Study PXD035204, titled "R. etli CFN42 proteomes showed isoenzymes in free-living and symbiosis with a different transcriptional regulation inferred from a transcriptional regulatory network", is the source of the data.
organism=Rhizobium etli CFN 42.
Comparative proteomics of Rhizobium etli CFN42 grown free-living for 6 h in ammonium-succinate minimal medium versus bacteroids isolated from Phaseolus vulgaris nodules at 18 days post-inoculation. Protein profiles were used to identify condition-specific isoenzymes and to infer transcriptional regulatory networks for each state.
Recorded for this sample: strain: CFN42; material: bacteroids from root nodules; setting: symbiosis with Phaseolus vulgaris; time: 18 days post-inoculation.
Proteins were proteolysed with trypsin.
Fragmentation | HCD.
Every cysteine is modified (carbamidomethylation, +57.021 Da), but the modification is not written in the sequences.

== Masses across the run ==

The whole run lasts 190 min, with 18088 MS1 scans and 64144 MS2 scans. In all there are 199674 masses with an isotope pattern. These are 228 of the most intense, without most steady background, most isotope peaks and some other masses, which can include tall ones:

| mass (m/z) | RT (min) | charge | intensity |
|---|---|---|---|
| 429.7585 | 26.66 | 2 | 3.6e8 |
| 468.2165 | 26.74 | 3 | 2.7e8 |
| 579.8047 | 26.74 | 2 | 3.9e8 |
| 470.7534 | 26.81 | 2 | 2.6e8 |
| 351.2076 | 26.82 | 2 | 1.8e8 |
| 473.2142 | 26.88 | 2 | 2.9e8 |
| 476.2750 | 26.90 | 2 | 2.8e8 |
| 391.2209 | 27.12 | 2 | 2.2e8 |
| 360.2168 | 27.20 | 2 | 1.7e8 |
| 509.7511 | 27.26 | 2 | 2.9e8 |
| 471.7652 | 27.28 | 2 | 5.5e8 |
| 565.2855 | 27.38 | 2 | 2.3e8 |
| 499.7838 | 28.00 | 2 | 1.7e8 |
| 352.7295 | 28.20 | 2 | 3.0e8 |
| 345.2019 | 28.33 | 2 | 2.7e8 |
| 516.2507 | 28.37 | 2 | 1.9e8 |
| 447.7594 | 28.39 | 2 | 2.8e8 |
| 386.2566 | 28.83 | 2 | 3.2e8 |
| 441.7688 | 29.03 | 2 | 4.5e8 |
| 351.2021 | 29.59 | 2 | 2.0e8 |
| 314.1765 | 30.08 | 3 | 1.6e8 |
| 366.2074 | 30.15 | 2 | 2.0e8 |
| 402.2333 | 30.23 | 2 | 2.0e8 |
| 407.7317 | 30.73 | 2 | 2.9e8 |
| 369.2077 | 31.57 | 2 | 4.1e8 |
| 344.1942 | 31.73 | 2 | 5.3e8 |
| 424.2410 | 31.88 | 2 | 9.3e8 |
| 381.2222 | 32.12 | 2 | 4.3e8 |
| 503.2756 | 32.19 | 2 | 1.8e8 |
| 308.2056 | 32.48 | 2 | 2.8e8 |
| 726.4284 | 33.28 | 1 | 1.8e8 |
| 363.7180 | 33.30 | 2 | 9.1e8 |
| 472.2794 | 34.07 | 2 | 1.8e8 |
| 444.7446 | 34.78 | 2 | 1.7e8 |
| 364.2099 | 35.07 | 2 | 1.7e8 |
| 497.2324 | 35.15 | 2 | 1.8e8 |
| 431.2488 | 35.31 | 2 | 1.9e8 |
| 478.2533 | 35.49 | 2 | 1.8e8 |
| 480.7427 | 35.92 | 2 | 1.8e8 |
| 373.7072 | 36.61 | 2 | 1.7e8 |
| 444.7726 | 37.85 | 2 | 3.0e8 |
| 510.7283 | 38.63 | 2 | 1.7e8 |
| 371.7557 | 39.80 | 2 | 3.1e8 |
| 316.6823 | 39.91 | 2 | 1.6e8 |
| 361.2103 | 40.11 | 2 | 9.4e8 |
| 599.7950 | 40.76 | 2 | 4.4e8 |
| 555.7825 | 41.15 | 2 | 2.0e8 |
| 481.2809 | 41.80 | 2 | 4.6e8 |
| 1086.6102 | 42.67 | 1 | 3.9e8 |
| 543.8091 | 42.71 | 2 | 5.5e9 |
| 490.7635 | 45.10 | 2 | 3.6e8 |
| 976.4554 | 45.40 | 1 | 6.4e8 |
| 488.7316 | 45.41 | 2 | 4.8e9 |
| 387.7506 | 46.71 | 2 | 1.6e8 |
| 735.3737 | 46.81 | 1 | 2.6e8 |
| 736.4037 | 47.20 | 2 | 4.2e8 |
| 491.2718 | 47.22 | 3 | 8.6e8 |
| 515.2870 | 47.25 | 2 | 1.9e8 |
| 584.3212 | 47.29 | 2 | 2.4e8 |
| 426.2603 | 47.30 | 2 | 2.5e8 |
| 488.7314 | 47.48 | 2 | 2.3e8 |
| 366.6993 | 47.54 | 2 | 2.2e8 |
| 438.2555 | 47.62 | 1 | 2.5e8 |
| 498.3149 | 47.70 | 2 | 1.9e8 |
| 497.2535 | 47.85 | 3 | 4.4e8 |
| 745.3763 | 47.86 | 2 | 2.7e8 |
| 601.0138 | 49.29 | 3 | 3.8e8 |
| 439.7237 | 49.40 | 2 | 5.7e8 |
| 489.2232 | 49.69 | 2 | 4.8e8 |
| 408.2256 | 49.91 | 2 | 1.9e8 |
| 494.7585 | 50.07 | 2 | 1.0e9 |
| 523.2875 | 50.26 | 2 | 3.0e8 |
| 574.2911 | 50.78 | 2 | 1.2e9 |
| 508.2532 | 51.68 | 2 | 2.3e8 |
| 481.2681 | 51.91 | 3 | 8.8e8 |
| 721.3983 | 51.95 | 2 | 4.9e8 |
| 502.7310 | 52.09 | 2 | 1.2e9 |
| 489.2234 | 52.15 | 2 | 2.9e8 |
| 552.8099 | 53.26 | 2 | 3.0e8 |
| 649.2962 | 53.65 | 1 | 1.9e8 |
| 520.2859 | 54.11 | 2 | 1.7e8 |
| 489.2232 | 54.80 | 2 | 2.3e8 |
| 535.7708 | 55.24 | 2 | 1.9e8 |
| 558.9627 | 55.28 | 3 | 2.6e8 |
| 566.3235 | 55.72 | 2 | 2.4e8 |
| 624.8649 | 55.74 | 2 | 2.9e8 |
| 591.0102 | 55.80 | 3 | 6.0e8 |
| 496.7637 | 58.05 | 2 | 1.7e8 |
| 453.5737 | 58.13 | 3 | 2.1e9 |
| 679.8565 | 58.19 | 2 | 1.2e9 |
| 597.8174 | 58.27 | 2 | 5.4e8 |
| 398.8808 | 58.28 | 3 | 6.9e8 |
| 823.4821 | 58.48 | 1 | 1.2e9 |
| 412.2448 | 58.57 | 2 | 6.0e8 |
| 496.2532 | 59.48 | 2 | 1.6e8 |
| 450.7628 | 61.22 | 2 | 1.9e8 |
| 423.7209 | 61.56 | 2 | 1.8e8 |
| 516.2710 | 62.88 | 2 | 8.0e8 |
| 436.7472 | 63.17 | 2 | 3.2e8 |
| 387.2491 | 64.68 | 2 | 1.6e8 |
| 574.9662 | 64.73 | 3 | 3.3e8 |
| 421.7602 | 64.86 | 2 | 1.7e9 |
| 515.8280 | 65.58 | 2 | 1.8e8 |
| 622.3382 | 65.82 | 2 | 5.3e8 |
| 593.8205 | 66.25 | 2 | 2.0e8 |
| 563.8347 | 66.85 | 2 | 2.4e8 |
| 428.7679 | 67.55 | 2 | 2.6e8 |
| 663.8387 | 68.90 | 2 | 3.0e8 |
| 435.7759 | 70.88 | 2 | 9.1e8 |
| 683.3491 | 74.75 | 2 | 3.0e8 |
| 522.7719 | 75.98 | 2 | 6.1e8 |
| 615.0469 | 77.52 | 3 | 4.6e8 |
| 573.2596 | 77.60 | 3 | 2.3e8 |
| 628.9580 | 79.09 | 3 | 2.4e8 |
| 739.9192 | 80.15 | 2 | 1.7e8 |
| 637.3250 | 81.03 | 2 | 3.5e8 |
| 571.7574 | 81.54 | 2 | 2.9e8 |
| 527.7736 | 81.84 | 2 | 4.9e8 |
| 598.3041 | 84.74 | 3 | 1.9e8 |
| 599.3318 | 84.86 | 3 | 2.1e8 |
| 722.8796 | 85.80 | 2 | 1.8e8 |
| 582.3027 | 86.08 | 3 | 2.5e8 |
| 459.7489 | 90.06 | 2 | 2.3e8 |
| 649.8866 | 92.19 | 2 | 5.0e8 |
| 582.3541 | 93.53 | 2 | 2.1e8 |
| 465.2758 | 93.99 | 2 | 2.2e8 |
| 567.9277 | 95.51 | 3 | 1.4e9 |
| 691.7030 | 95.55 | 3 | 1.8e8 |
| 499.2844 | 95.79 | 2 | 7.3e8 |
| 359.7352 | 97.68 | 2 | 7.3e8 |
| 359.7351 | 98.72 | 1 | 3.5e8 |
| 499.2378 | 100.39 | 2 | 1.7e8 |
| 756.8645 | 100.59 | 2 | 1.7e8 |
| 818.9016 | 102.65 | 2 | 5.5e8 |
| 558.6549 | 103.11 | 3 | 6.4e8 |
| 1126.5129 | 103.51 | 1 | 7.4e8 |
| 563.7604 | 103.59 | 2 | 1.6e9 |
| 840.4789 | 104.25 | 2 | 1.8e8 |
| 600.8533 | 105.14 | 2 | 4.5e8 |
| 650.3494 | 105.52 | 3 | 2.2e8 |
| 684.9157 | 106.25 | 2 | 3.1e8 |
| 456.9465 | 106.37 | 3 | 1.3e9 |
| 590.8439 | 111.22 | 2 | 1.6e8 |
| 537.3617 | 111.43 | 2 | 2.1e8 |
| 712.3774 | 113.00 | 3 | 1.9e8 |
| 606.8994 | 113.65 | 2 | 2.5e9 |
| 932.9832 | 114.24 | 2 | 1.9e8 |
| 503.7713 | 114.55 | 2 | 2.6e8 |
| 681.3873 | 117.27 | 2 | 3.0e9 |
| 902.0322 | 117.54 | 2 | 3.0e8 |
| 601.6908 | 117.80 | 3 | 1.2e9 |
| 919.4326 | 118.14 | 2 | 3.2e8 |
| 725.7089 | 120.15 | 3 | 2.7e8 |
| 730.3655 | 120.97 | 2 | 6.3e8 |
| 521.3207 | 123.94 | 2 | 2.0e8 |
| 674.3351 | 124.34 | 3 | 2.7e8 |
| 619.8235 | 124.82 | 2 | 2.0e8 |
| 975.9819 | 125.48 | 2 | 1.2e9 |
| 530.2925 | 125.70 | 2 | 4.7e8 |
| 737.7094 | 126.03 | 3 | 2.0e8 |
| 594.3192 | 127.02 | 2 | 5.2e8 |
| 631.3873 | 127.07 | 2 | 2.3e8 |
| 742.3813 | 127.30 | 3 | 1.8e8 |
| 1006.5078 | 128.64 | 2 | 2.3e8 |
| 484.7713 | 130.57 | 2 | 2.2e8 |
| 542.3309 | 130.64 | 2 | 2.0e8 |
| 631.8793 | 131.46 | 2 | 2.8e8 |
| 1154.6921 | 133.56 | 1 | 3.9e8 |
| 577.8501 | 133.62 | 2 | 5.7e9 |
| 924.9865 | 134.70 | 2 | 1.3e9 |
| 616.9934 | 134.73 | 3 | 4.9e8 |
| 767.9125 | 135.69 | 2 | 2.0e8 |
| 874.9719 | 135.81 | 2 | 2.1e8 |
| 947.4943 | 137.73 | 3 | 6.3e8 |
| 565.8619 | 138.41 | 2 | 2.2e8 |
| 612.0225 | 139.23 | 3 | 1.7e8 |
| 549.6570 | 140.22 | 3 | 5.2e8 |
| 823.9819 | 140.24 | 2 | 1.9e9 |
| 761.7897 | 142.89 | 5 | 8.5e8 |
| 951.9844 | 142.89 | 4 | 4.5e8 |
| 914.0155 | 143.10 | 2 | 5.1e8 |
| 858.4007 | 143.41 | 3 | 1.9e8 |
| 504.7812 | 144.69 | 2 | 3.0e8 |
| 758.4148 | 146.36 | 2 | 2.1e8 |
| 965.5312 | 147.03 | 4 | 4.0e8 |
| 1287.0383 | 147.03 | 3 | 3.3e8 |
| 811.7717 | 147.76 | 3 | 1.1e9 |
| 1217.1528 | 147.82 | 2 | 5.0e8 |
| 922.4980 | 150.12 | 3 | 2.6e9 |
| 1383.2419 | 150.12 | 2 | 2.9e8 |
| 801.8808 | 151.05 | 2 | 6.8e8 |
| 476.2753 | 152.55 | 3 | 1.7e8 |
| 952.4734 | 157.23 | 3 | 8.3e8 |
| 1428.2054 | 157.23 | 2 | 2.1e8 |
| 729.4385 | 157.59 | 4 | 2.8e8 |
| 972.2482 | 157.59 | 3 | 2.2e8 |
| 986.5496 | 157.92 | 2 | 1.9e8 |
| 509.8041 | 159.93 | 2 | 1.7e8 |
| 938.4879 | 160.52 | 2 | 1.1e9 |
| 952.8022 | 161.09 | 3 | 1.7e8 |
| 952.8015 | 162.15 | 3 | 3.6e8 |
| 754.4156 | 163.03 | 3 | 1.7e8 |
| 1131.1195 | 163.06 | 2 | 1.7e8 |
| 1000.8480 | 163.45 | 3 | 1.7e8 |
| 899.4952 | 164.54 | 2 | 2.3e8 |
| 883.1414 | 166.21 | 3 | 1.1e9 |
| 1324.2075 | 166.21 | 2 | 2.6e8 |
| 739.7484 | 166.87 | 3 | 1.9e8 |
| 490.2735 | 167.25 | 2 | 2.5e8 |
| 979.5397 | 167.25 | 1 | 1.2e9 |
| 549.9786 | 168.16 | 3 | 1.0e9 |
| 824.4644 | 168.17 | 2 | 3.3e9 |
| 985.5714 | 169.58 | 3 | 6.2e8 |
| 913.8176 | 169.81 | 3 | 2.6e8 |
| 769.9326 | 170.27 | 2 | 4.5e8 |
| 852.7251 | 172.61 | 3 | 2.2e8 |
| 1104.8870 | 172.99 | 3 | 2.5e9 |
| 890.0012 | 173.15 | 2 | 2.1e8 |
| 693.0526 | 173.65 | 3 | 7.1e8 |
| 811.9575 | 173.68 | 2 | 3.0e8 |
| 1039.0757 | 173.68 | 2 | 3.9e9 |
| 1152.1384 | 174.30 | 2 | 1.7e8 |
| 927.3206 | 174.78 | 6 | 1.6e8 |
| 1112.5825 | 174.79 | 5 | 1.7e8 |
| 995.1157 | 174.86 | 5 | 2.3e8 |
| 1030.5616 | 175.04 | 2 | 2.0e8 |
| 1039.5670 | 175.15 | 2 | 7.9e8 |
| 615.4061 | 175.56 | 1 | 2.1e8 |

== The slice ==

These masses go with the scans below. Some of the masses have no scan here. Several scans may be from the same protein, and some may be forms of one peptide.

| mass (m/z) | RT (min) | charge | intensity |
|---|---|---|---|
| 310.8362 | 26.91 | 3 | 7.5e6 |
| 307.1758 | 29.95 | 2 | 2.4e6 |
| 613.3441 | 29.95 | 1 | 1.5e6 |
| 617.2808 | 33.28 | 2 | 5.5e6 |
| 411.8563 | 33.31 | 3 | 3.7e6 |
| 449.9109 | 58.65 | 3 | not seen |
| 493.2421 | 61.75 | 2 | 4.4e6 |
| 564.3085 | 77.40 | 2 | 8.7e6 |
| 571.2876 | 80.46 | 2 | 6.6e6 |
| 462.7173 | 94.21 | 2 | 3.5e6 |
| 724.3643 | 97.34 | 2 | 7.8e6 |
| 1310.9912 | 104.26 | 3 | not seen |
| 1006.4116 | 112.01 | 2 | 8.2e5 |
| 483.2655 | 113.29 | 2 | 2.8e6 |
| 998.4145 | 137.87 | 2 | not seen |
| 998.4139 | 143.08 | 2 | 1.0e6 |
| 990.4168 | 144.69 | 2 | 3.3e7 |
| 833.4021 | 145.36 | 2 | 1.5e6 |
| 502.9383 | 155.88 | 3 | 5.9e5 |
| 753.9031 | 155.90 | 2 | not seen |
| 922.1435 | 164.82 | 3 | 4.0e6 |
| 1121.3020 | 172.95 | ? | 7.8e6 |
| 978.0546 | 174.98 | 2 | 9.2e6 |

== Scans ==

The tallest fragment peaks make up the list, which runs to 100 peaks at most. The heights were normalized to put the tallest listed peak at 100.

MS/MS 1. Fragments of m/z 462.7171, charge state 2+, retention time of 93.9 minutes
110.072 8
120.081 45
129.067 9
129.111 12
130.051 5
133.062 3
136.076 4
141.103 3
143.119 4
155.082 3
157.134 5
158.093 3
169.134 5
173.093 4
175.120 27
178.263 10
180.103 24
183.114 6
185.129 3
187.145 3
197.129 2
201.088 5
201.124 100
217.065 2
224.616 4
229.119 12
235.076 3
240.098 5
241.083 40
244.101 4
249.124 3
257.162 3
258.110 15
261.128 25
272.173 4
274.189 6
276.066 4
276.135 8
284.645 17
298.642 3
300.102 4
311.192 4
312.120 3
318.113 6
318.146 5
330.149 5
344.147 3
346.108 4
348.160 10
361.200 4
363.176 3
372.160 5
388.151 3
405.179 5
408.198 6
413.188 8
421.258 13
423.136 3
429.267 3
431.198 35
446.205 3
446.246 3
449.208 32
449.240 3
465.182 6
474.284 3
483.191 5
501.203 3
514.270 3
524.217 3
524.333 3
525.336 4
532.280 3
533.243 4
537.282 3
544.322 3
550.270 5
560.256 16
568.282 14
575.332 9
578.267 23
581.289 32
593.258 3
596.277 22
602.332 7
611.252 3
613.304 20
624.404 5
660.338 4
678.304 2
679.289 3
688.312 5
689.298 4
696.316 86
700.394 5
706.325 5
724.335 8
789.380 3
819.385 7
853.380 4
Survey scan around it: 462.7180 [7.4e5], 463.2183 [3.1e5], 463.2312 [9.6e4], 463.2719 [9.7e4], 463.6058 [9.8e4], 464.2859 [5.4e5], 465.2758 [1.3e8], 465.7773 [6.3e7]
Fragment annotation:
Imm-F 120.081
y1-17 158.093
y1 175.120
a2 201.124
b2 229.119
y2-17 257.162
y2 274.189
b3 344.147
y3 421.258
DCF internal 423.136
y4 581.289
y5-18 678.304
y5-17 679.289
y5 696.316
Best match: DLDCFVR
Confidence: fairly high

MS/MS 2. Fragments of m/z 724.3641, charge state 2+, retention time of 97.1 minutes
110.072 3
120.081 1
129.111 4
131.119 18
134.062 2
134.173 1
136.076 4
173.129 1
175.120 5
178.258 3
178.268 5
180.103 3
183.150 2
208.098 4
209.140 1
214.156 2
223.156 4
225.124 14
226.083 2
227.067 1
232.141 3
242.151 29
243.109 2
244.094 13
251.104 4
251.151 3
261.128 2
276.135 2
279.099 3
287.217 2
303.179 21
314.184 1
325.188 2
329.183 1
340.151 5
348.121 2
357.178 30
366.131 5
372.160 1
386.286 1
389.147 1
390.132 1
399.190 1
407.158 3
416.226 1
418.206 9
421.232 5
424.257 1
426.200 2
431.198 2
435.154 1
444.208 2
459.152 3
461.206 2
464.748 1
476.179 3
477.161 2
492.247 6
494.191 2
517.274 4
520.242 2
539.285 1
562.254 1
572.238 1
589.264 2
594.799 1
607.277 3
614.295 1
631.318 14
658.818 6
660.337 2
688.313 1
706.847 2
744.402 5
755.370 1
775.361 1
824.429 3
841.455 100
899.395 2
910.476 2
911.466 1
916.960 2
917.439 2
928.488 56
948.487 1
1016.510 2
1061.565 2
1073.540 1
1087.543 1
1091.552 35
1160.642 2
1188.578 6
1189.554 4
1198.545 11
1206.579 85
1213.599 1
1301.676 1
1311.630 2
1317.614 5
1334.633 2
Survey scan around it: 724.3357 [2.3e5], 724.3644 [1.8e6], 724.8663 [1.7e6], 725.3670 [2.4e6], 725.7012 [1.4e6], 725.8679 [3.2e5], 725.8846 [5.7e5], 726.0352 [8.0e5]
Fragment annotation:
Imm-Y 136.076
y1 175.120
a2 214.156
b2-17 225.124
y2 232.141
b2 242.151
QD internal 244.094
YS internal 251.104
DY internal 279.099
y3 303.179
PIN internal 325.188
a3 329.183
b3-17 340.151
DYS-18 internal 348.121
b3 357.178
DYS internal 366.131
QDY internal 407.158
y4 418.206
y8^2 421.232
PINV internal 424.257
y9^2 464.748
a4 492.247
QDYS internal 494.191
y5 517.274
b4 520.242
PINVD internal 539.285
b5-18 589.264
b5 607.277
y6-17 614.295
y6 631.318
y12-18^2 658.818
y7 744.402
y8-17 824.429
y8 841.455
y9-18 910.476
y9-17 911.466
y9 928.488
y10-18 1073.540
y10 1091.552
y11-18 1188.578
y11-17 1189.554
y11 1206.579
y12-17 1317.614
y12 1334.633
Best match: LQDYSPINVDAGR
Confidence: high

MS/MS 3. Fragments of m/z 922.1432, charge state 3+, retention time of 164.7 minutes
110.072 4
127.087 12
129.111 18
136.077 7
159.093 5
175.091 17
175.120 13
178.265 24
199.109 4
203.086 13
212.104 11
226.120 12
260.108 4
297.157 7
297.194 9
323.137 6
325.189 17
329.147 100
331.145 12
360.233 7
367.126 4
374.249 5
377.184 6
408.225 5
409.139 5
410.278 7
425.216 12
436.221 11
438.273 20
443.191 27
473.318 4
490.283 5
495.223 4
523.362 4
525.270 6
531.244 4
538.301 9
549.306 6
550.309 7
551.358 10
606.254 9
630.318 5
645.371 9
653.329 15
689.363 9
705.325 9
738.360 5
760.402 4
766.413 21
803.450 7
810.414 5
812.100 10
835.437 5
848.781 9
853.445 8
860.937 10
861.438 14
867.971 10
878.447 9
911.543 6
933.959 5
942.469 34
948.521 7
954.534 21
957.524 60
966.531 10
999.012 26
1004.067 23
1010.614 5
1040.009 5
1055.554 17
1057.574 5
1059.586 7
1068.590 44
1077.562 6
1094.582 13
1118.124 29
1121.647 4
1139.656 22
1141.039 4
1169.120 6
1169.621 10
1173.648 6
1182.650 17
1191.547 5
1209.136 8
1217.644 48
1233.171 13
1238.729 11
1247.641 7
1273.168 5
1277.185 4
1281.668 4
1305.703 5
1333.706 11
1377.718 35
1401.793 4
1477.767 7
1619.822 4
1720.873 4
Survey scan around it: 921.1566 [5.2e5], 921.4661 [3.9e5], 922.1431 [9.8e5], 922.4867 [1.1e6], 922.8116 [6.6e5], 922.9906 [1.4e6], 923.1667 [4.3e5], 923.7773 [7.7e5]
Fragment annotation:
Imm-H 110.072
Imm-Y 136.077
Imm-W 159.093
a2 175.091
y1 175.120
b2 203.086
PGG internal 212.104
PGGL internal 325.189
b3 331.145
PGGLL internal 438.273
y4 490.283
PGGLLI internal 551.358
y11^2 689.363
y13^2 810.414
y21^3 812.100
y14^2 860.937
y14^2 M+1 861.438
y15-17^2 933.959
y15^2 942.469
y8 957.524
y16^2 999.012
y17^2 1055.554
y9-17 1077.562
y9 1094.582
y20^2 1169.120
y20^2 M+1 1169.621
y21-17^2 1209.136
y21^2 1217.644
y22-17^2 1273.168
y22^2 1281.668
y11 1377.718
y13 1619.822
y14 1720.873
Best match: AMQPGGLLIYTNQPWHPQLEMIAR
Confidence: high

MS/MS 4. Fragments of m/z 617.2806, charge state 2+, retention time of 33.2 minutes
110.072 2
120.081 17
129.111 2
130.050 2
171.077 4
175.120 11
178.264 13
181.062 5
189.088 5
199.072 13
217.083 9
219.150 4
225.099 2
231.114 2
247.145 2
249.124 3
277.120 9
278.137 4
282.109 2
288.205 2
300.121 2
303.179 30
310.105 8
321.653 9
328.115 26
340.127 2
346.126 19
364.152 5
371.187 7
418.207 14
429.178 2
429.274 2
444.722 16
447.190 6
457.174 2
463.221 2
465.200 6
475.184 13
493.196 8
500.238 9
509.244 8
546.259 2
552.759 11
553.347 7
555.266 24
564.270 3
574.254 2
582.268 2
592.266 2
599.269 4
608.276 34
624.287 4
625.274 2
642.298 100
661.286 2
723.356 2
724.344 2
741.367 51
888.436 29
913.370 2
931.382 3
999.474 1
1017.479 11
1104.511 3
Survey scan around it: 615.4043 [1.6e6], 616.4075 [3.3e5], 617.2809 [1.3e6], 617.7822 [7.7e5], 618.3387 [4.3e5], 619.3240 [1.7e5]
Fragment annotation:
Imm-H 110.072
Imm-F 120.081
y1 175.120
a2 189.088
b2-18 199.072
b2 217.083
FV-28 internal 219.150
SH internal 225.099
FV internal 247.145
EF-28 internal 249.124
EF internal 277.120
y5^2 278.137
y3 303.179
y6^2 321.653
b3-18 328.115
SHD internal 340.127
b3 346.126
SEF internal 364.152
y7^2 371.187
y4 418.207
y8^2 444.722
SEFV internal 463.221
a4 465.200
b4-18 475.184
b4 493.196
y9-18^2 500.238
y9^2 509.244
y10^2 552.759
y5 555.266
a5 564.270
b5-18 574.254
b5 592.266
precursor-18^2 608.276
y6-18 624.287
y6-17 625.274
y6 642.298
b6-18 661.286
y7-18 723.356
y7-17 724.344
y7 741.367
y8 888.436
b8-18 913.370
b8 931.382
y9-18 999.474
y9 1017.479
y10 1104.511
Best match: ESEFVSHDGAR
Confidence: high

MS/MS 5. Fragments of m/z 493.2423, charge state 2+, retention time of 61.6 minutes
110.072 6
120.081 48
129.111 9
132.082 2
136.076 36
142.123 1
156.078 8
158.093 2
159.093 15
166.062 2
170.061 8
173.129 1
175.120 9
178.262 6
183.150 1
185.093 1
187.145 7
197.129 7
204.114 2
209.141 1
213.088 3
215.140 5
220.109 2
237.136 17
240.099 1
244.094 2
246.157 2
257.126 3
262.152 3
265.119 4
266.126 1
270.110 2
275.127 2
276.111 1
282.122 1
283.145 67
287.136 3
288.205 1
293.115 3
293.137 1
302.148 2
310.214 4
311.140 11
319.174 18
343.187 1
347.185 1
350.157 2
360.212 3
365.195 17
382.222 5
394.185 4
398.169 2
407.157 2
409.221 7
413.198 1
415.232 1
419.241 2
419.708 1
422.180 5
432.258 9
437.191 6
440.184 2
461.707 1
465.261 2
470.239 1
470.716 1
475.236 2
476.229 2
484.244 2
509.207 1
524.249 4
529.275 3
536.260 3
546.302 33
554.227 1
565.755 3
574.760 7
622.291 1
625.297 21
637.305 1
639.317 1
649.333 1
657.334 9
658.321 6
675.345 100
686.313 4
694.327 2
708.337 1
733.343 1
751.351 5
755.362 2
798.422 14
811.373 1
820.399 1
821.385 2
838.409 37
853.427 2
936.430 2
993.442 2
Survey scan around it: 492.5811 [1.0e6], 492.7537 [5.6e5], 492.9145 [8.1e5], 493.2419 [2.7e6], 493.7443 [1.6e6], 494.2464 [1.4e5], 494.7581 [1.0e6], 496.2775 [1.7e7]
Fragment annotation:
Imm-F 120.081
Imm-Y 136.076
y1-17 158.093
y1 175.120
EN internal 244.094
y2 262.152
YE-28 internal 265.119
a2 283.145
YE internal 293.115
y3-17 302.148
b2 311.140
y3 319.174
YEN internal 407.157
y4-17 415.232
y7^2 419.708
y4 432.258
b3 440.184
y5-17 529.275
y5 546.302
b4 554.227
y6-18 657.334
y6-17 658.321
y6 675.345
b7 811.373
y7-18 820.399
y7-17 821.385
y7 838.409
Best match: FYENLGSR
Confidence: high
Looks chimeric with: ITLPDGQGGTVSGHH (3+), giving y1 156.078, b2 215.140, y2 293.137, y3 350.157, y4 437.191, y5 536.260, y6 637.305, y7 694.327, y8 751.351, y10 936.430

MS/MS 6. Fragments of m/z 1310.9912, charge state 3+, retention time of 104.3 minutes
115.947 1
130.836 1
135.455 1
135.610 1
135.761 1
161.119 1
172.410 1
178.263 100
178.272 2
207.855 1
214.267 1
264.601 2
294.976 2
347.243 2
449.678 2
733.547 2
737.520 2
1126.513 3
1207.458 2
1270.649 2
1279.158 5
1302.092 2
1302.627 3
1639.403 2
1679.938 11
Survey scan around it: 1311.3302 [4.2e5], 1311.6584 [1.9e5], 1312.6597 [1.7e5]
Fragment annotation: none made
Best match: none found

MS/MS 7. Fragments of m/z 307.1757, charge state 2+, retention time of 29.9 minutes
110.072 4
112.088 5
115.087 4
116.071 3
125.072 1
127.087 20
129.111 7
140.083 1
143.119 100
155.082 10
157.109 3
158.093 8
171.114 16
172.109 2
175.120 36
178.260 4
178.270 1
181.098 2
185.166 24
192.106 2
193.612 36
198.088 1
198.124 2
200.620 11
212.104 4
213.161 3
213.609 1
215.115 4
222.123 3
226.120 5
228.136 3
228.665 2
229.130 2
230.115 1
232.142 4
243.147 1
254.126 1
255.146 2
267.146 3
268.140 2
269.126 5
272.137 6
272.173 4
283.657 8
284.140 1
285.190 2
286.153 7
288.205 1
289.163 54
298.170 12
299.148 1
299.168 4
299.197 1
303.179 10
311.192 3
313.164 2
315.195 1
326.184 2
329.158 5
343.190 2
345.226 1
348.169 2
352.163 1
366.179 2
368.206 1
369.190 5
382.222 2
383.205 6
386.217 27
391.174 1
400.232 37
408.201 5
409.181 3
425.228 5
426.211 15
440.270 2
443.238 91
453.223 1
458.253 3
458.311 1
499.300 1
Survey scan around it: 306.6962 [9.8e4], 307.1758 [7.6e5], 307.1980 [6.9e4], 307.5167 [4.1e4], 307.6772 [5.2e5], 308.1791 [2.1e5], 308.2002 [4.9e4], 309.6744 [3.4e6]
Fragment annotation:
Imm-R-17 112.088
GP-28 internal 127.087
a2 143.119
GP internal 155.082
y1-18 157.109
y1-17 158.093
b2 171.114
y1 175.120
y4^2 193.612
GPG internal 212.104
y5-17^2 213.609
y2-17 215.115
y5^2 222.123
b3 228.136
y2 232.142
GPGG internal 269.126
y3-17 272.137
y3 289.163
precursor-18^2 298.170
y4-18 368.206
y4-17 369.190
y4 386.217
y5-17 426.211
y5 443.238
Best match: GLGPGGR
Confidence: fairly high

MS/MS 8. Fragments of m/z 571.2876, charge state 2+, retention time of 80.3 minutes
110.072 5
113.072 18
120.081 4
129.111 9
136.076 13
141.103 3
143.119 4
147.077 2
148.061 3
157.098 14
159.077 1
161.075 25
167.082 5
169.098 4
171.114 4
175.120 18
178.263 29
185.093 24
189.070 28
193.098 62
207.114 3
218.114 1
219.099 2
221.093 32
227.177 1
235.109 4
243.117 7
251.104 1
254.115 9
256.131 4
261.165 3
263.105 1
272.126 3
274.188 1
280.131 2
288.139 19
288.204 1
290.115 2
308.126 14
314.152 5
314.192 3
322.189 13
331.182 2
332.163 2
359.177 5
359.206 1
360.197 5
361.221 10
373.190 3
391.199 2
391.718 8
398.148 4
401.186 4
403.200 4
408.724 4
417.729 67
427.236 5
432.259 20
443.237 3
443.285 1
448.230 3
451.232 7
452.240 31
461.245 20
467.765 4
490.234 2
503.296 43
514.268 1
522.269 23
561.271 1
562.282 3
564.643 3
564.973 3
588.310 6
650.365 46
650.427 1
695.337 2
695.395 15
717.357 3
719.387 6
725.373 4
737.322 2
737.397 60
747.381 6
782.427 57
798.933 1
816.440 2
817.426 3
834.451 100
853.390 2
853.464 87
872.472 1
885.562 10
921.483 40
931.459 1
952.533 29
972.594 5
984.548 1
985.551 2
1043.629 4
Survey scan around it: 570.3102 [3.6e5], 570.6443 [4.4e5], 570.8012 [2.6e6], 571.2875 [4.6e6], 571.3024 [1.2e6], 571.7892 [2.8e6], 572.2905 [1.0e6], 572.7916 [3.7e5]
Fragment annotation:
Imm-F 120.081
Imm-Y 136.076
SP-28 internal 157.098
AS internal 159.077
SP-18 internal 167.082
y1 175.120
SP internal 185.093
a2 193.098
SF-28 internal 207.114
b2 221.093
SF internal 235.109
YS internal 251.104
SPS-18 internal 254.115
SPS internal 272.126
y2 274.188
a3 280.131
b3-18 290.115
b3 308.126
PSF-18 internal 314.152
PSF internal 332.163
y7-18^2 360.197
y3 361.221
PSFA internal 403.200
y8-18^2 408.724
y8^2 417.729
y4 432.259
y9-18^2 452.240
y9^2 461.245
y5 503.296
PSFAAS internal 561.271
precursor-18^2 562.282
y6 650.365
y7-18 719.387
y7 737.397
y8-18 816.440
y8-17 817.426
y8 834.451
y9 921.483
Best match: GYSPSFAASVR
Confidence: high

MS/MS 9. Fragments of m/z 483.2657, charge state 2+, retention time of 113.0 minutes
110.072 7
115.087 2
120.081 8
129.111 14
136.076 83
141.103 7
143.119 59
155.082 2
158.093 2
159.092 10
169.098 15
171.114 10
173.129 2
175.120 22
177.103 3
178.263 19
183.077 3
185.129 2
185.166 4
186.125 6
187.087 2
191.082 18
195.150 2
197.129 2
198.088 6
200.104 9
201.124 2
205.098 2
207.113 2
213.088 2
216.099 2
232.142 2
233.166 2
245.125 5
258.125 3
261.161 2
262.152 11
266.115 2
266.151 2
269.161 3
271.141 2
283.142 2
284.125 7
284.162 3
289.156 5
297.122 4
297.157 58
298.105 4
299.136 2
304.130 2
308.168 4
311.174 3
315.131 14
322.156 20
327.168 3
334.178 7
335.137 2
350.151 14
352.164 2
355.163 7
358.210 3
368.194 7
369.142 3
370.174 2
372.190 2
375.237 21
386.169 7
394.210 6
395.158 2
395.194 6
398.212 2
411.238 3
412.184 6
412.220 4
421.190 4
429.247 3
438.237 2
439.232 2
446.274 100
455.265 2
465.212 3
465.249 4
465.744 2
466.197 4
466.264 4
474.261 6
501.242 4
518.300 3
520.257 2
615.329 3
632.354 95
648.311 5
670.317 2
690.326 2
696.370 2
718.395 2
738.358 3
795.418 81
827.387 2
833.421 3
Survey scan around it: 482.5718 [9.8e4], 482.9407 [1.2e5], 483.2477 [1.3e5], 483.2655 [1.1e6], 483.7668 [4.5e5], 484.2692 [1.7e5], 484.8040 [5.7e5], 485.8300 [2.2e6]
Fragment annotation:
Imm-Y 136.076
a2 143.119
y1-17 158.093
Imm-W 159.092
b2 171.114
LS-28 internal 173.129
y1 175.120
AL internal 185.129
LS internal 201.124
y2-17 245.125
WA internal 258.125
y2 262.152
y5-17^2 308.168
YW-28 internal 322.156
b3 334.178
YW internal 350.151
y3-17 358.210
y3 375.237
y6^2 398.212
YWA internal 421.190
y4-17 429.247
y4 446.274
precursor-18^2 474.261
b4 520.257
y5-17 615.329
y5 632.354
y6 795.418
Best match: GIYWALSR
Confidence: high

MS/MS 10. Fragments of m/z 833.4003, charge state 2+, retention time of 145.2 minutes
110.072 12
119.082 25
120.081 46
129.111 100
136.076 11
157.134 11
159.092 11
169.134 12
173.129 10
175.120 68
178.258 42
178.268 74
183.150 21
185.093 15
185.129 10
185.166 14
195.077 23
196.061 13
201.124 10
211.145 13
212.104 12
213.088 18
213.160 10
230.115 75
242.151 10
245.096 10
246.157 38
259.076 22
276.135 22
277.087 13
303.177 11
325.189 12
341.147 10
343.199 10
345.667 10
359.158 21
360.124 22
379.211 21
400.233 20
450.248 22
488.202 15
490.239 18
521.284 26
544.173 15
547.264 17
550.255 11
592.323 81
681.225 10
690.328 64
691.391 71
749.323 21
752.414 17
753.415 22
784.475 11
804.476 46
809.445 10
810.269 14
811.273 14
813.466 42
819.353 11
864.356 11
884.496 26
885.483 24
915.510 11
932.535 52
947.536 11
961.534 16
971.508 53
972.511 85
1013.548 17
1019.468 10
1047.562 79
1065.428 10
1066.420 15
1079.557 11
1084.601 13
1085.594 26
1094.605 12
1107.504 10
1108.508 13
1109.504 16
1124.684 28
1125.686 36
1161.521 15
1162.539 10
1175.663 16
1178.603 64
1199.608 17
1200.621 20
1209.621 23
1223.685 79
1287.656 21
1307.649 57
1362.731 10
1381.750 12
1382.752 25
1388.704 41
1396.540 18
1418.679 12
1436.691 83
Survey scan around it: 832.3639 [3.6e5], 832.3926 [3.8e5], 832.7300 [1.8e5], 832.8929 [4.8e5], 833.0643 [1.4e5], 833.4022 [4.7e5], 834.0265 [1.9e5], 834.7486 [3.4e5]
Fragment annotation:
Imm-F 120.081
y1 175.120
b2-18 212.104
b2-17 213.088
b2 230.115
VAA internal 242.151
AGF internal 276.135
b3-18 341.147
b3 359.158
y3 379.211
y4 450.248
b4 488.202
y5 521.284
y6 592.323
y7 691.391
y8 804.476
y9-17 915.510
y9 932.535
y10 1047.562
y11 1178.603
y12 1307.649
y13-18 1418.679
y13 1436.691
Best match: TQEEMDQLVAAAGFR
Confidence: high

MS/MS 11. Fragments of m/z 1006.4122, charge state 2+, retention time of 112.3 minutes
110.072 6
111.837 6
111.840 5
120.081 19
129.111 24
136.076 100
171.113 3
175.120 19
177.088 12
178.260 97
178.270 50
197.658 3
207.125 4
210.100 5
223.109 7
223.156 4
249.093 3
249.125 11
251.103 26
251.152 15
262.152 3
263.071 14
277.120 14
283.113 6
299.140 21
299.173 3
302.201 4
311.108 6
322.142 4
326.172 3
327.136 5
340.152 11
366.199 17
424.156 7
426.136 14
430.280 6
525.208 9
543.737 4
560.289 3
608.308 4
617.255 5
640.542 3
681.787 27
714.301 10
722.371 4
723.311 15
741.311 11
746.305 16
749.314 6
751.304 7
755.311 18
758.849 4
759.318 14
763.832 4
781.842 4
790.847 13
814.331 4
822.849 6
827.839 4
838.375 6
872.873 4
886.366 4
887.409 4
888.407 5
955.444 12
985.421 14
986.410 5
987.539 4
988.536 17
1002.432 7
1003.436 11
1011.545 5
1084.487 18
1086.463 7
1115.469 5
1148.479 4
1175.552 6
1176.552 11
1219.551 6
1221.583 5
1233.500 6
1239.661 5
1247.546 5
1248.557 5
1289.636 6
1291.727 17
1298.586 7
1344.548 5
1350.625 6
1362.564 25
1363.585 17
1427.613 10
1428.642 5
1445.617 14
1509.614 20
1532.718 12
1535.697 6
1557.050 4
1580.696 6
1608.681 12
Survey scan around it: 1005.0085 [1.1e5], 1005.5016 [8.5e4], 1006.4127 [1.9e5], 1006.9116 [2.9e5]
Fragment annotation:
Imm-H 110.072
Imm-F 120.081
Imm-Y 136.076
y2 177.088
a2 249.125
b2 277.120
y3-18 322.142
PVE internal 326.172
y3 340.152
b3 424.156
YDM[+15.9949] internal 426.136
b4 525.208
PHPVE internal 560.289
b11^2 681.787
b6-18 741.311
b12-18^2 746.305
PVEYDM[+15.9949] internal 751.304
b12^2 755.311
b6 759.318
b13-18^2 827.839
b8 955.444
b9 1084.487
a10 1219.551
b10 1247.546
b10 M+1 1248.557
b11-18 1344.548
b11 1362.564
b12-64 1445.617
b12 1509.614
b13-64 1608.681
Best match: FEM[+15.9949]TPHPVEYDM[+15.9949]YYSA
Confidence: high

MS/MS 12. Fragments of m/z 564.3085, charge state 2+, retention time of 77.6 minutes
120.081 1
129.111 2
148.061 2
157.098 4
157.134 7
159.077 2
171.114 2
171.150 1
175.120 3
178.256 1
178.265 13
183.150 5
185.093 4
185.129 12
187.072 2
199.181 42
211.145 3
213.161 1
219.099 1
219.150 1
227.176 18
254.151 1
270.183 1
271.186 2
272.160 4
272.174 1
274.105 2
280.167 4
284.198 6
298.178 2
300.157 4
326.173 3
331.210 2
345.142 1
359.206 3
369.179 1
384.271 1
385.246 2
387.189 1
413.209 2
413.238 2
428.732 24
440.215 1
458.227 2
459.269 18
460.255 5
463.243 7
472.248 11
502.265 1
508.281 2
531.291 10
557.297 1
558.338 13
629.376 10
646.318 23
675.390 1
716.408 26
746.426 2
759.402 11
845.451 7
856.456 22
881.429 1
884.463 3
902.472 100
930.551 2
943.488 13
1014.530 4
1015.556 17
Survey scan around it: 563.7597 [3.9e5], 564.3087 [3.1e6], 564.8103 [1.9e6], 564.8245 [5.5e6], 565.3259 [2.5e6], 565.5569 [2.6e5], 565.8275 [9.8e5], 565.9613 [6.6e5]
Fragment annotation:
a2 157.134
y1 175.120
b2 185.129
b3-18 254.151
b3 272.160
y2 272.174
SPL-18 internal 280.167
SPL internal 298.178
LDA internal 300.157
PLD internal 326.173
y3 359.206
SPLD internal 413.209
y8^2 428.732
y4 460.255
y9-18^2 463.243
y9^2 472.248
y5 531.291
y6 646.318
y7 759.402
y9 943.488
y10 1014.530
Best match: LASPLDATSPR
Confidence: high
Looks chimeric with: ILGESAVGAGVR (2+), giving b2 227.176, b3 284.198, y3 331.210, b4 413.238, y5 459.269, y6 558.338, y7 629.376, y8 716.408, y9 845.451, y10 902.472, y11 1015.556

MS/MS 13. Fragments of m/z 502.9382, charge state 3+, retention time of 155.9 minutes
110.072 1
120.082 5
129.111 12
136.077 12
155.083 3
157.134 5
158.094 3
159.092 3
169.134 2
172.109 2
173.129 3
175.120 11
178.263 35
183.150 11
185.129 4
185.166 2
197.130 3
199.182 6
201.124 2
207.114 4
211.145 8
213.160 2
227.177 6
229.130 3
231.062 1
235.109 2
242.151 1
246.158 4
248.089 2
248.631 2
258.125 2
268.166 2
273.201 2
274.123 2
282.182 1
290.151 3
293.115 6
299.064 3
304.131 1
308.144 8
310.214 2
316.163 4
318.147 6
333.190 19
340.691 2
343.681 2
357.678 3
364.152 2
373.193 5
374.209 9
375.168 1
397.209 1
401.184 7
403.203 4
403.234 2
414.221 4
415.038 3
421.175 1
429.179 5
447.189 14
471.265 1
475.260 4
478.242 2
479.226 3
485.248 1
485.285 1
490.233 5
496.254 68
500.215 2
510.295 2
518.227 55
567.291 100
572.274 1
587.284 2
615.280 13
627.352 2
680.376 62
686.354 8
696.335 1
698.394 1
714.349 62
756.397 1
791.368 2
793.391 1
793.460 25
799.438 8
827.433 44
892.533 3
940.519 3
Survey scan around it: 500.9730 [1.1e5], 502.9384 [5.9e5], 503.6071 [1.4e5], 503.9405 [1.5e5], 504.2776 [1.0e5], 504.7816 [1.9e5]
Fragment annotation:
Imm-Y 136.077
b2 155.083
LA-28 internal 157.134
y1-17 158.094
PV-28 internal 169.134
y1 175.120
LA internal 185.129
VL-28 internal 185.166
PV internal 197.130
LL-28 internal 199.182
AY-28 internal 207.114
VL internal 213.160
LL internal 227.177
y2-17 229.130
AY internal 235.109
y2 246.158
y4^2 248.631
APV internal 268.166
a3 290.151
YE internal 293.115
PVL internal 310.214
y3-17 316.163
b3 318.147
y3 333.190
y6^2 340.691
YEA internal 364.152
EAPV internal 397.209
GYEA internal 421.175
b4-18 429.179
b4 447.189
y4-18 478.242
y4-17 479.226
a5 490.233
y4 496.254
b5-18 500.215
b5 518.227
y5 567.291
a6 587.284
b6 615.280
y6 680.376
a7 686.354
b7-18 696.335
b7 714.349
y7 793.460
a8 799.438
b8 827.433
y8 892.533
b9 940.519
Best match: PGYEAPVLLAYSAR
Confidence: high

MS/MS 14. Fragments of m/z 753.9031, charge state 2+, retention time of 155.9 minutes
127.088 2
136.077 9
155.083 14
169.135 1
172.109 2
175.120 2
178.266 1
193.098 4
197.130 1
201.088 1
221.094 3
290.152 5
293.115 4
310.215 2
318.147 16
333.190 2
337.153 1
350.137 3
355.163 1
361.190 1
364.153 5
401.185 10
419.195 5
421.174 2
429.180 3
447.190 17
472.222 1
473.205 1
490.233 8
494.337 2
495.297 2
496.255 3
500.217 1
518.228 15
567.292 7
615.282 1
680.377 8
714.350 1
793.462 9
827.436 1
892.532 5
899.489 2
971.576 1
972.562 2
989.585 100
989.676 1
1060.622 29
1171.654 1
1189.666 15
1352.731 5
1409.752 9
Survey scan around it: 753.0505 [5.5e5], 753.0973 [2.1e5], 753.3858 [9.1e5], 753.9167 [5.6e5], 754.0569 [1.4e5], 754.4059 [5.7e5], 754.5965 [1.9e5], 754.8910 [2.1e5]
Same neutral mass as scan 13, at another charge and at about the same time. Shared peaks include that scan's b8, y1, y3, y4, y5, y6, y7 and y8.
Fragment annotation:
a2 127.088
Imm-Y 136.077
b2 155.083
PV-28 internal 169.135
y1 175.120
GY-28 internal 193.098
PV internal 197.130
EA internal 201.088
GY internal 221.094
a3 290.152
YE internal 293.115
PVL internal 310.215
b3 318.147
y3 333.190
GYE internal 350.137
YEA internal 364.153
a4 419.195
GYEA internal 421.174
b4-18 429.180
b4 447.190
a5 490.233
PVLLA internal 494.337
y9^2 495.297
y4 496.255
b5-18 500.217
b5 518.228
y5 567.292
b6 615.282
y6 680.377
b7 714.350
y7 793.462
b8 827.436
y8 892.532
y9-18 971.576
y9-17 972.562
y9 989.585
y10 1060.622
y11-18 1171.654
y11 1189.666
y12 1352.731
y13 1409.752
Best match: PGYEAPVLLAYSAR
Confidence: high

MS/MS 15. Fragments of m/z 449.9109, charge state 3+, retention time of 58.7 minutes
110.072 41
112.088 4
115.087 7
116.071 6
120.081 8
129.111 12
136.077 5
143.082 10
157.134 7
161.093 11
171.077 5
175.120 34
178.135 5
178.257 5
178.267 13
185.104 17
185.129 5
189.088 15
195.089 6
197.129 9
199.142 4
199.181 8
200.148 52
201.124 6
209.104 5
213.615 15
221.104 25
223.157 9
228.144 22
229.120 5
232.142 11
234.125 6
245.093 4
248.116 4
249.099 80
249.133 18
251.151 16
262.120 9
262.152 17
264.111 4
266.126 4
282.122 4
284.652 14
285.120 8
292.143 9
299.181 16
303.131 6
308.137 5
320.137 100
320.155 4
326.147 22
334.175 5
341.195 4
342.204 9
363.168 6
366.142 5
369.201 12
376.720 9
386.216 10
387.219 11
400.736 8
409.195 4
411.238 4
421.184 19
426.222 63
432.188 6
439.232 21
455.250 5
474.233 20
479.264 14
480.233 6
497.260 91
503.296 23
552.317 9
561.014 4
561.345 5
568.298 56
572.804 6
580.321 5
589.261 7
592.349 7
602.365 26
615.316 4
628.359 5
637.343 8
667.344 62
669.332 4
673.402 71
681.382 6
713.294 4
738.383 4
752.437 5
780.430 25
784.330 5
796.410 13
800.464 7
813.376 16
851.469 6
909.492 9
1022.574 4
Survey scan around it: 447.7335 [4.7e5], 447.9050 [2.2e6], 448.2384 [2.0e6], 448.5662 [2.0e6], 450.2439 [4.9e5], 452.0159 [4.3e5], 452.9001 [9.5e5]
Fragment annotation:
Imm-H 110.072
Imm-R-17 112.088
AA-28 internal 115.087
AA internal 143.082
IA-28 internal 157.134
a2 161.093
b2-18 171.077
y1 175.120
y3^2 185.104
IA internal 185.129
b2 189.088
GH internal 195.089
LD-28 internal 201.124
y4^2 213.615
HL-28 internal 223.157
LD internal 229.120
y2 232.142
y5^2 249.133
HL internal 251.151
AGH internal 266.126
y6^2 284.652
b3-18 308.137
b3 326.147
b6^2 334.175
y7^2 341.195
LLD internal 342.204
y3 369.201
y11^3 387.219
y4-17 409.195
a4 411.238
y4 426.222
b4 439.232
y9^2 455.250
HLLD internal 479.264
y5-17 480.233
y5 497.260
b5 552.317
y6 568.298
y11^2 580.321
b6 667.344
y7 681.382
a7 752.437
b7 780.430
y8 796.410
b8 851.469
y9 909.492
y10 1022.574
Best match: STHLLDIAAGHGR
Confidence: high

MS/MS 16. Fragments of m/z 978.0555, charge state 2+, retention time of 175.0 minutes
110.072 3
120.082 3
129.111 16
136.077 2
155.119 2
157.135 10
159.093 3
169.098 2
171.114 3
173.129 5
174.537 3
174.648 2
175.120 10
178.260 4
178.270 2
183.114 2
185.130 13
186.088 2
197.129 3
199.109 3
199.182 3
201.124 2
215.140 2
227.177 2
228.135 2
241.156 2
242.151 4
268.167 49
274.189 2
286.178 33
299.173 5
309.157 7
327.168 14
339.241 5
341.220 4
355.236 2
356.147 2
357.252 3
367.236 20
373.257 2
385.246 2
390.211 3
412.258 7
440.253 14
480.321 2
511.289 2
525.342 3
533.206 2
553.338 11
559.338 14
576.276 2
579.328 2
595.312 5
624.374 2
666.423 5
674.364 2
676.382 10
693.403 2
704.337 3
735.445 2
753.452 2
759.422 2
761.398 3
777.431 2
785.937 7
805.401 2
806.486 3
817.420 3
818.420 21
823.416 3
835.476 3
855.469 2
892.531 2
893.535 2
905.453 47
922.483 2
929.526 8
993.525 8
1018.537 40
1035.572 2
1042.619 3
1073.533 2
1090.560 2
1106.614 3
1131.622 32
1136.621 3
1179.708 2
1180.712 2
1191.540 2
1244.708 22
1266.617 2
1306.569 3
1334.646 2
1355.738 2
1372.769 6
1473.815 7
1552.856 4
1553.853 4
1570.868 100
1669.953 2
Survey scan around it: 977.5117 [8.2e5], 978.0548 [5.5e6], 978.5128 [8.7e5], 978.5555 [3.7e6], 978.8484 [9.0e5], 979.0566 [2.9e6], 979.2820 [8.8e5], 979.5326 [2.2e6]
Fragment annotation:
a2 157.135
Imm-W 159.093
PT-28 internal 171.114
TV-28 internal 173.129
y1 175.120
TV-18 internal 183.114
b2 185.130
VP internal 197.129
PT internal 199.109
LL-28 internal 199.182
TV internal 201.124
IT internal 215.140
LL internal 227.177
QL internal 242.151
b3-18 268.167
y2 274.189
b3 286.178
PTQ-18 internal 309.157
PTQ internal 327.168
QLL internal 355.236
a4 357.252
b4-18 367.236
y3 373.257
b4 385.246
PTQL internal 440.253
PTQLL internal 553.338
y4 559.338
PTQLLI internal 666.423
y5 674.364
b7-18 693.403
y6 761.398
y14-17^2 777.431
y14^2 785.937
b8-18 806.486
y7 818.420
y15^2 835.476
y8 905.453
y9 1018.537
y10 1131.622
y11 1244.708
y12-17 1355.738
y12 1372.769
y13 1473.815
y14-18 1552.856
y14-17 1553.853
y14 1570.868
Best match: AITVPTQLLISGSDWVVR
Confidence: high

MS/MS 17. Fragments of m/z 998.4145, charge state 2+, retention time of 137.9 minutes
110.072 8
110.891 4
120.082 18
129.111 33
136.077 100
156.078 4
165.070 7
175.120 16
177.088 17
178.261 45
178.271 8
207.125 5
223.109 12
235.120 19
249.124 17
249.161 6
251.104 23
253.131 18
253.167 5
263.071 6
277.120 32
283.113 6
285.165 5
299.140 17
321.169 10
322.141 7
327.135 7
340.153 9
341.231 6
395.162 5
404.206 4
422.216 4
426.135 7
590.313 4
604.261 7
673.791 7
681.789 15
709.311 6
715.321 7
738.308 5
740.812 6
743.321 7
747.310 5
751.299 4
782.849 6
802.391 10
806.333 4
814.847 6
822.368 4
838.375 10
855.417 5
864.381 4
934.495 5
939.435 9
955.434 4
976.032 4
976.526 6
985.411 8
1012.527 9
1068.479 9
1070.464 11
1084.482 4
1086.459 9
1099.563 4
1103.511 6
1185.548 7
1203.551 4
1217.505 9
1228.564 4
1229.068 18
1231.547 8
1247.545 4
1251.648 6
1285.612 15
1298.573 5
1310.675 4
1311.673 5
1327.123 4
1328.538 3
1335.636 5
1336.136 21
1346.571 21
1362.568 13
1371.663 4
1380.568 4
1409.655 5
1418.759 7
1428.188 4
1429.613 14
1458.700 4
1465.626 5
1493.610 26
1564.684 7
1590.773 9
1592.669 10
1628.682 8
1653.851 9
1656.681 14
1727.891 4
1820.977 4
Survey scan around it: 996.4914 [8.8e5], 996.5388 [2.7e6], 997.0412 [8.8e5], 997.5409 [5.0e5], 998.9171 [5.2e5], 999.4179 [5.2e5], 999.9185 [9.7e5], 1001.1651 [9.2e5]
Compared with scan 11, this peptide measures about 16.00 Da lighter. Recurring here: scan 11's b2, y2 and y3. Moved by the same mass: scan 11's b6 to 743.321, b8 to 939.435, b9 to 1068.479, b10 to 1231.547, b11 to 1346.571.
Fragment annotation:
Imm-H 110.072
Imm-F 120.082
Imm-Y 136.077
y2 177.088
a2 249.124
b2 277.120
y3-18 322.141
y3 340.153
YDM[+15.9949] internal 426.135
PVEYD internal 604.261
b11^2 673.791
a6 715.321
b12-18^2 738.308
b6 743.321
b12^2 747.310
PVEYDM[+15.9949] internal 751.299
b7-18 822.368
b8 939.435
b9 1068.479
a10 1203.551
b10 1231.547
b11 1346.571
b12-64 1429.613
a12 1465.626
b12 1493.610
b13-64 1592.669
a13 1628.682
b13 1656.681
Best match: FEMTPHPVEYDM[+15.9949]YYSA
Confidence: fairly high
Also possible: FEM[+15.9949]TPHPVEYDMYYSA, very low

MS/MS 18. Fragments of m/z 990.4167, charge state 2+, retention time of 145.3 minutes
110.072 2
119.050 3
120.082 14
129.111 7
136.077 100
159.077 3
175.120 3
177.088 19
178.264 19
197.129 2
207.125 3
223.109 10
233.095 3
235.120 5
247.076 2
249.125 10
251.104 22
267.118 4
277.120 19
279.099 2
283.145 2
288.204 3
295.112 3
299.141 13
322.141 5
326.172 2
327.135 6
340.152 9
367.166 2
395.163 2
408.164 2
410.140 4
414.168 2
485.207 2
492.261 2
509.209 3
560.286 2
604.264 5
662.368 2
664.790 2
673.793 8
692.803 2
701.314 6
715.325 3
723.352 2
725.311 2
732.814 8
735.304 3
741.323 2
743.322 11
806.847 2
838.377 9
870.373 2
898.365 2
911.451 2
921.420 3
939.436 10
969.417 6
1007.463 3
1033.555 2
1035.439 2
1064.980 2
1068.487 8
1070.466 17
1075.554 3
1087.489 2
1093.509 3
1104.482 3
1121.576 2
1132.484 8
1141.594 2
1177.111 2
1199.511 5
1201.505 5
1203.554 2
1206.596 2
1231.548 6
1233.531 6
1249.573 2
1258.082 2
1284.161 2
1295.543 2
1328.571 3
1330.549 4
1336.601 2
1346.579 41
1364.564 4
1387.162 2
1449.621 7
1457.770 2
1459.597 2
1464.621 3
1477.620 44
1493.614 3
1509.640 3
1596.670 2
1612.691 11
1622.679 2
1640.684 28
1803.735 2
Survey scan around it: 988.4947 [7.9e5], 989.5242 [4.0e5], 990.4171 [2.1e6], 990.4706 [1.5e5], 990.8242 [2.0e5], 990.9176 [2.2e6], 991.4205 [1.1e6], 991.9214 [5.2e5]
Relative to scan 17, the neutral mass is about 16.00 Da lighter. The peaks in common include scan 17's b6, b8, b9, b10, b11, b11^2, y2 and y3. Moved by the same mass: that scan's b12 to 1477.620, b13 to 1640.684.
Fragment annotation:
Imm-H 110.072
Imm-F 120.082
Imm-Y 136.077
y2-18 159.077
y2 177.088
PV internal 197.129
PH-28 internal 207.125
YS-28 internal 223.109
MT internal 233.095
PH internal 235.120
DM internal 247.076
a2 249.125
YS internal 251.104
MY-28 internal 267.118
b2 277.120
YD internal 279.099
MY internal 295.112
YY-28 internal 299.141
y3-18 322.141
PVE internal 326.172
YY internal 327.135
y3 340.152
b3 408.164
YDM internal 410.140
YYS internal 414.168
y4-18 485.207
b4 509.209
PHPVE internal 560.286
PVEYD internal 604.264
b11-18^2 664.790
b11^2 673.793
a6 715.325
PHPVEY internal 723.352
b6-18 725.311
PVEYDM internal 735.304
b6 743.322
a8 911.451
b8 939.436
b9 1068.487
a10 1203.554
b10 1231.548
b11-18 1328.571
b11 1346.579
a12 1449.621
b12-18 1459.597
b12 1477.620
a13 1612.691
b13-18 1622.679
b13 1640.684
b14 1803.735
Best match: FEMTPHPVEYDMYYSA
Confidence: high

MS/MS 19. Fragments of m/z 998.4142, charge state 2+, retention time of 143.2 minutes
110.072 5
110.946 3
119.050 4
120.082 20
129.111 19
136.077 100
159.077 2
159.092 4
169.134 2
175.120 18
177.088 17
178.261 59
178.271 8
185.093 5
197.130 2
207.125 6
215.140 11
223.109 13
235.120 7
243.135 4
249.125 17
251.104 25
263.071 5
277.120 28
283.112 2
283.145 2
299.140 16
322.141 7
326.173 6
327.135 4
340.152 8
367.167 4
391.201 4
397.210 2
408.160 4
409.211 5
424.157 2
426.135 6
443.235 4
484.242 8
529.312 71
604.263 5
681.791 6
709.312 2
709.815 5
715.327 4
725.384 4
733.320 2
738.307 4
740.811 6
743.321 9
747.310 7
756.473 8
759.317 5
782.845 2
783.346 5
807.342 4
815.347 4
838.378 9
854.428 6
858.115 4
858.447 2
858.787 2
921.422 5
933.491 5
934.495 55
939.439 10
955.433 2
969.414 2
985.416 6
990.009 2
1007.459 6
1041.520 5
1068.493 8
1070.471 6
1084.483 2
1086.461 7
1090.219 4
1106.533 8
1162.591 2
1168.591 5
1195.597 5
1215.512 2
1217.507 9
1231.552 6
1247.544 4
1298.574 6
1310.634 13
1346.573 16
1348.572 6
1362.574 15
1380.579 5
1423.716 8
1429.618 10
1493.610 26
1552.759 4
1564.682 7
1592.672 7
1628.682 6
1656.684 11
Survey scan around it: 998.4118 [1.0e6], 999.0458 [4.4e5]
The same precursor as scan 17, but 5 min later. A modification may sit on another residue here, which would move the fragments between the two sites. Recurring here: that scan's b2, b12, b12^2, b13, y2 and y3.
Fragment annotation:
Imm-H 110.072
Imm-F 120.082
Imm-Y 136.077
y2-18 159.077
y2 177.088
a2 249.125
b2 277.120
y3-18 322.141
PVE internal 326.173
y3 340.152
b3 424.157
PVEYD internal 604.263
b11^2 681.791
b12-18^2 738.307
b12^2 747.310
b6 759.317
b8 955.433
b9 1084.483
b10 1247.544
b11-64 1298.574
b11 1362.574
b12-64 1429.618
b12 1493.610
b13-64 1592.672
a13 1628.682
b13 1656.684
Best match: FEM[+15.9949]TPHPVEYDMYYSA
Confidence: low
Also possible: FEMTPHPVEYDM[+15.9949]YYSA, low

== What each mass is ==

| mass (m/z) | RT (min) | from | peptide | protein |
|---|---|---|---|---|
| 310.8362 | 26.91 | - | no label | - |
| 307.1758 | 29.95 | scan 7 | GLGPGGR | Hydrolase protein (Q2K5I6) |
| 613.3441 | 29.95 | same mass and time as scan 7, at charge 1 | GLGPGGR | Hydrolase protein (Q2K5I6) |
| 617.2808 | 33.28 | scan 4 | ESEFVSHDGAR | Hydrolase protein (Q2K5I6) |
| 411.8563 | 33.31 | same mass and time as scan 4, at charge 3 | ESEFVSHDGAR | Hydrolase protein (Q2K5I6) |
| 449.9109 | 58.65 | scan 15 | STHLLDIAAGHGR | Hydrolase protein (Q2K5I6) |
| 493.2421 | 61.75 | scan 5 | FYENLGSR | Hydrolase protein (Q2K5I6) |
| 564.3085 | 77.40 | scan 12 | LASPLDATSPR | Hydrolase protein (Q2K5I6) |
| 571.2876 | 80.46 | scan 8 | GYSPSFAASVR | Hydrolase protein (Q2K5I6) |
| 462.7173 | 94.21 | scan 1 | DLDCFVR | Hydrolase protein (Q2K5I6) |
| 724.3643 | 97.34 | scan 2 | LQDYSPINVDAGR | Hydrolase protein (Q2K5I6) |
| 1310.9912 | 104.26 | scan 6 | no label | - |
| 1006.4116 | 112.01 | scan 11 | FEM[+15.9949]TPHPVEYDM[+15.9949]YYSA | glnA2 |
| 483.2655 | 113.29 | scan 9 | GIYWALSR | Hydrolase protein (Q2K5I6) |
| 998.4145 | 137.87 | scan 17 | FEMTPHPVEYDM[+15.9949]YYSA (site uncertain) | glnA2 |
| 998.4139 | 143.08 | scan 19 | FEM[+15.9949]TPHPVEYDMYYSA (site uncertain) | glnA2 |
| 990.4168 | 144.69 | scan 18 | FEMTPHPVEYDMYYSA | glnA2 |
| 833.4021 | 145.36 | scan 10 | TQEEMDQLVAAAGFR | Hydrolase protein (Q2K5I6) |
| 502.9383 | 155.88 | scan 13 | PGYEAPVLLAYSAR | glnA2 |
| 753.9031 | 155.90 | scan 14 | PGYEAPVLLAYSAR | glnA2 |
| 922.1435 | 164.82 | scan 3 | AMQPGGLLIYTNQPWHPQLEMIAR | Hydrolase protein (Q2K5I6) |
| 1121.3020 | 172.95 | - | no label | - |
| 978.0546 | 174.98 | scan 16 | AITVPTQLLISGSDWVVR | Hydrolase protein (Q2K5I6) |

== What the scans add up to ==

- Scans 1, 2, 3, 4, 5, 7, 8, 9, 10, 12, 15 and 16: 12 peptides of Hydrolase protein (RHE_CH03134, Q2K5I6). These scans cover residues 19-29, 89-106, 227-244, 251-258, 318-336, 373-379, 418-430, 448-460, 520-543 and 560-574 of its 594 residues.
- Scans 11, 13, 14, 17, 18 and 19: 2 peptides of Glutamine synthetase (glnA2, Q2K8F0). These scans cover residues 325-338 and 454-469 of its 469 residues.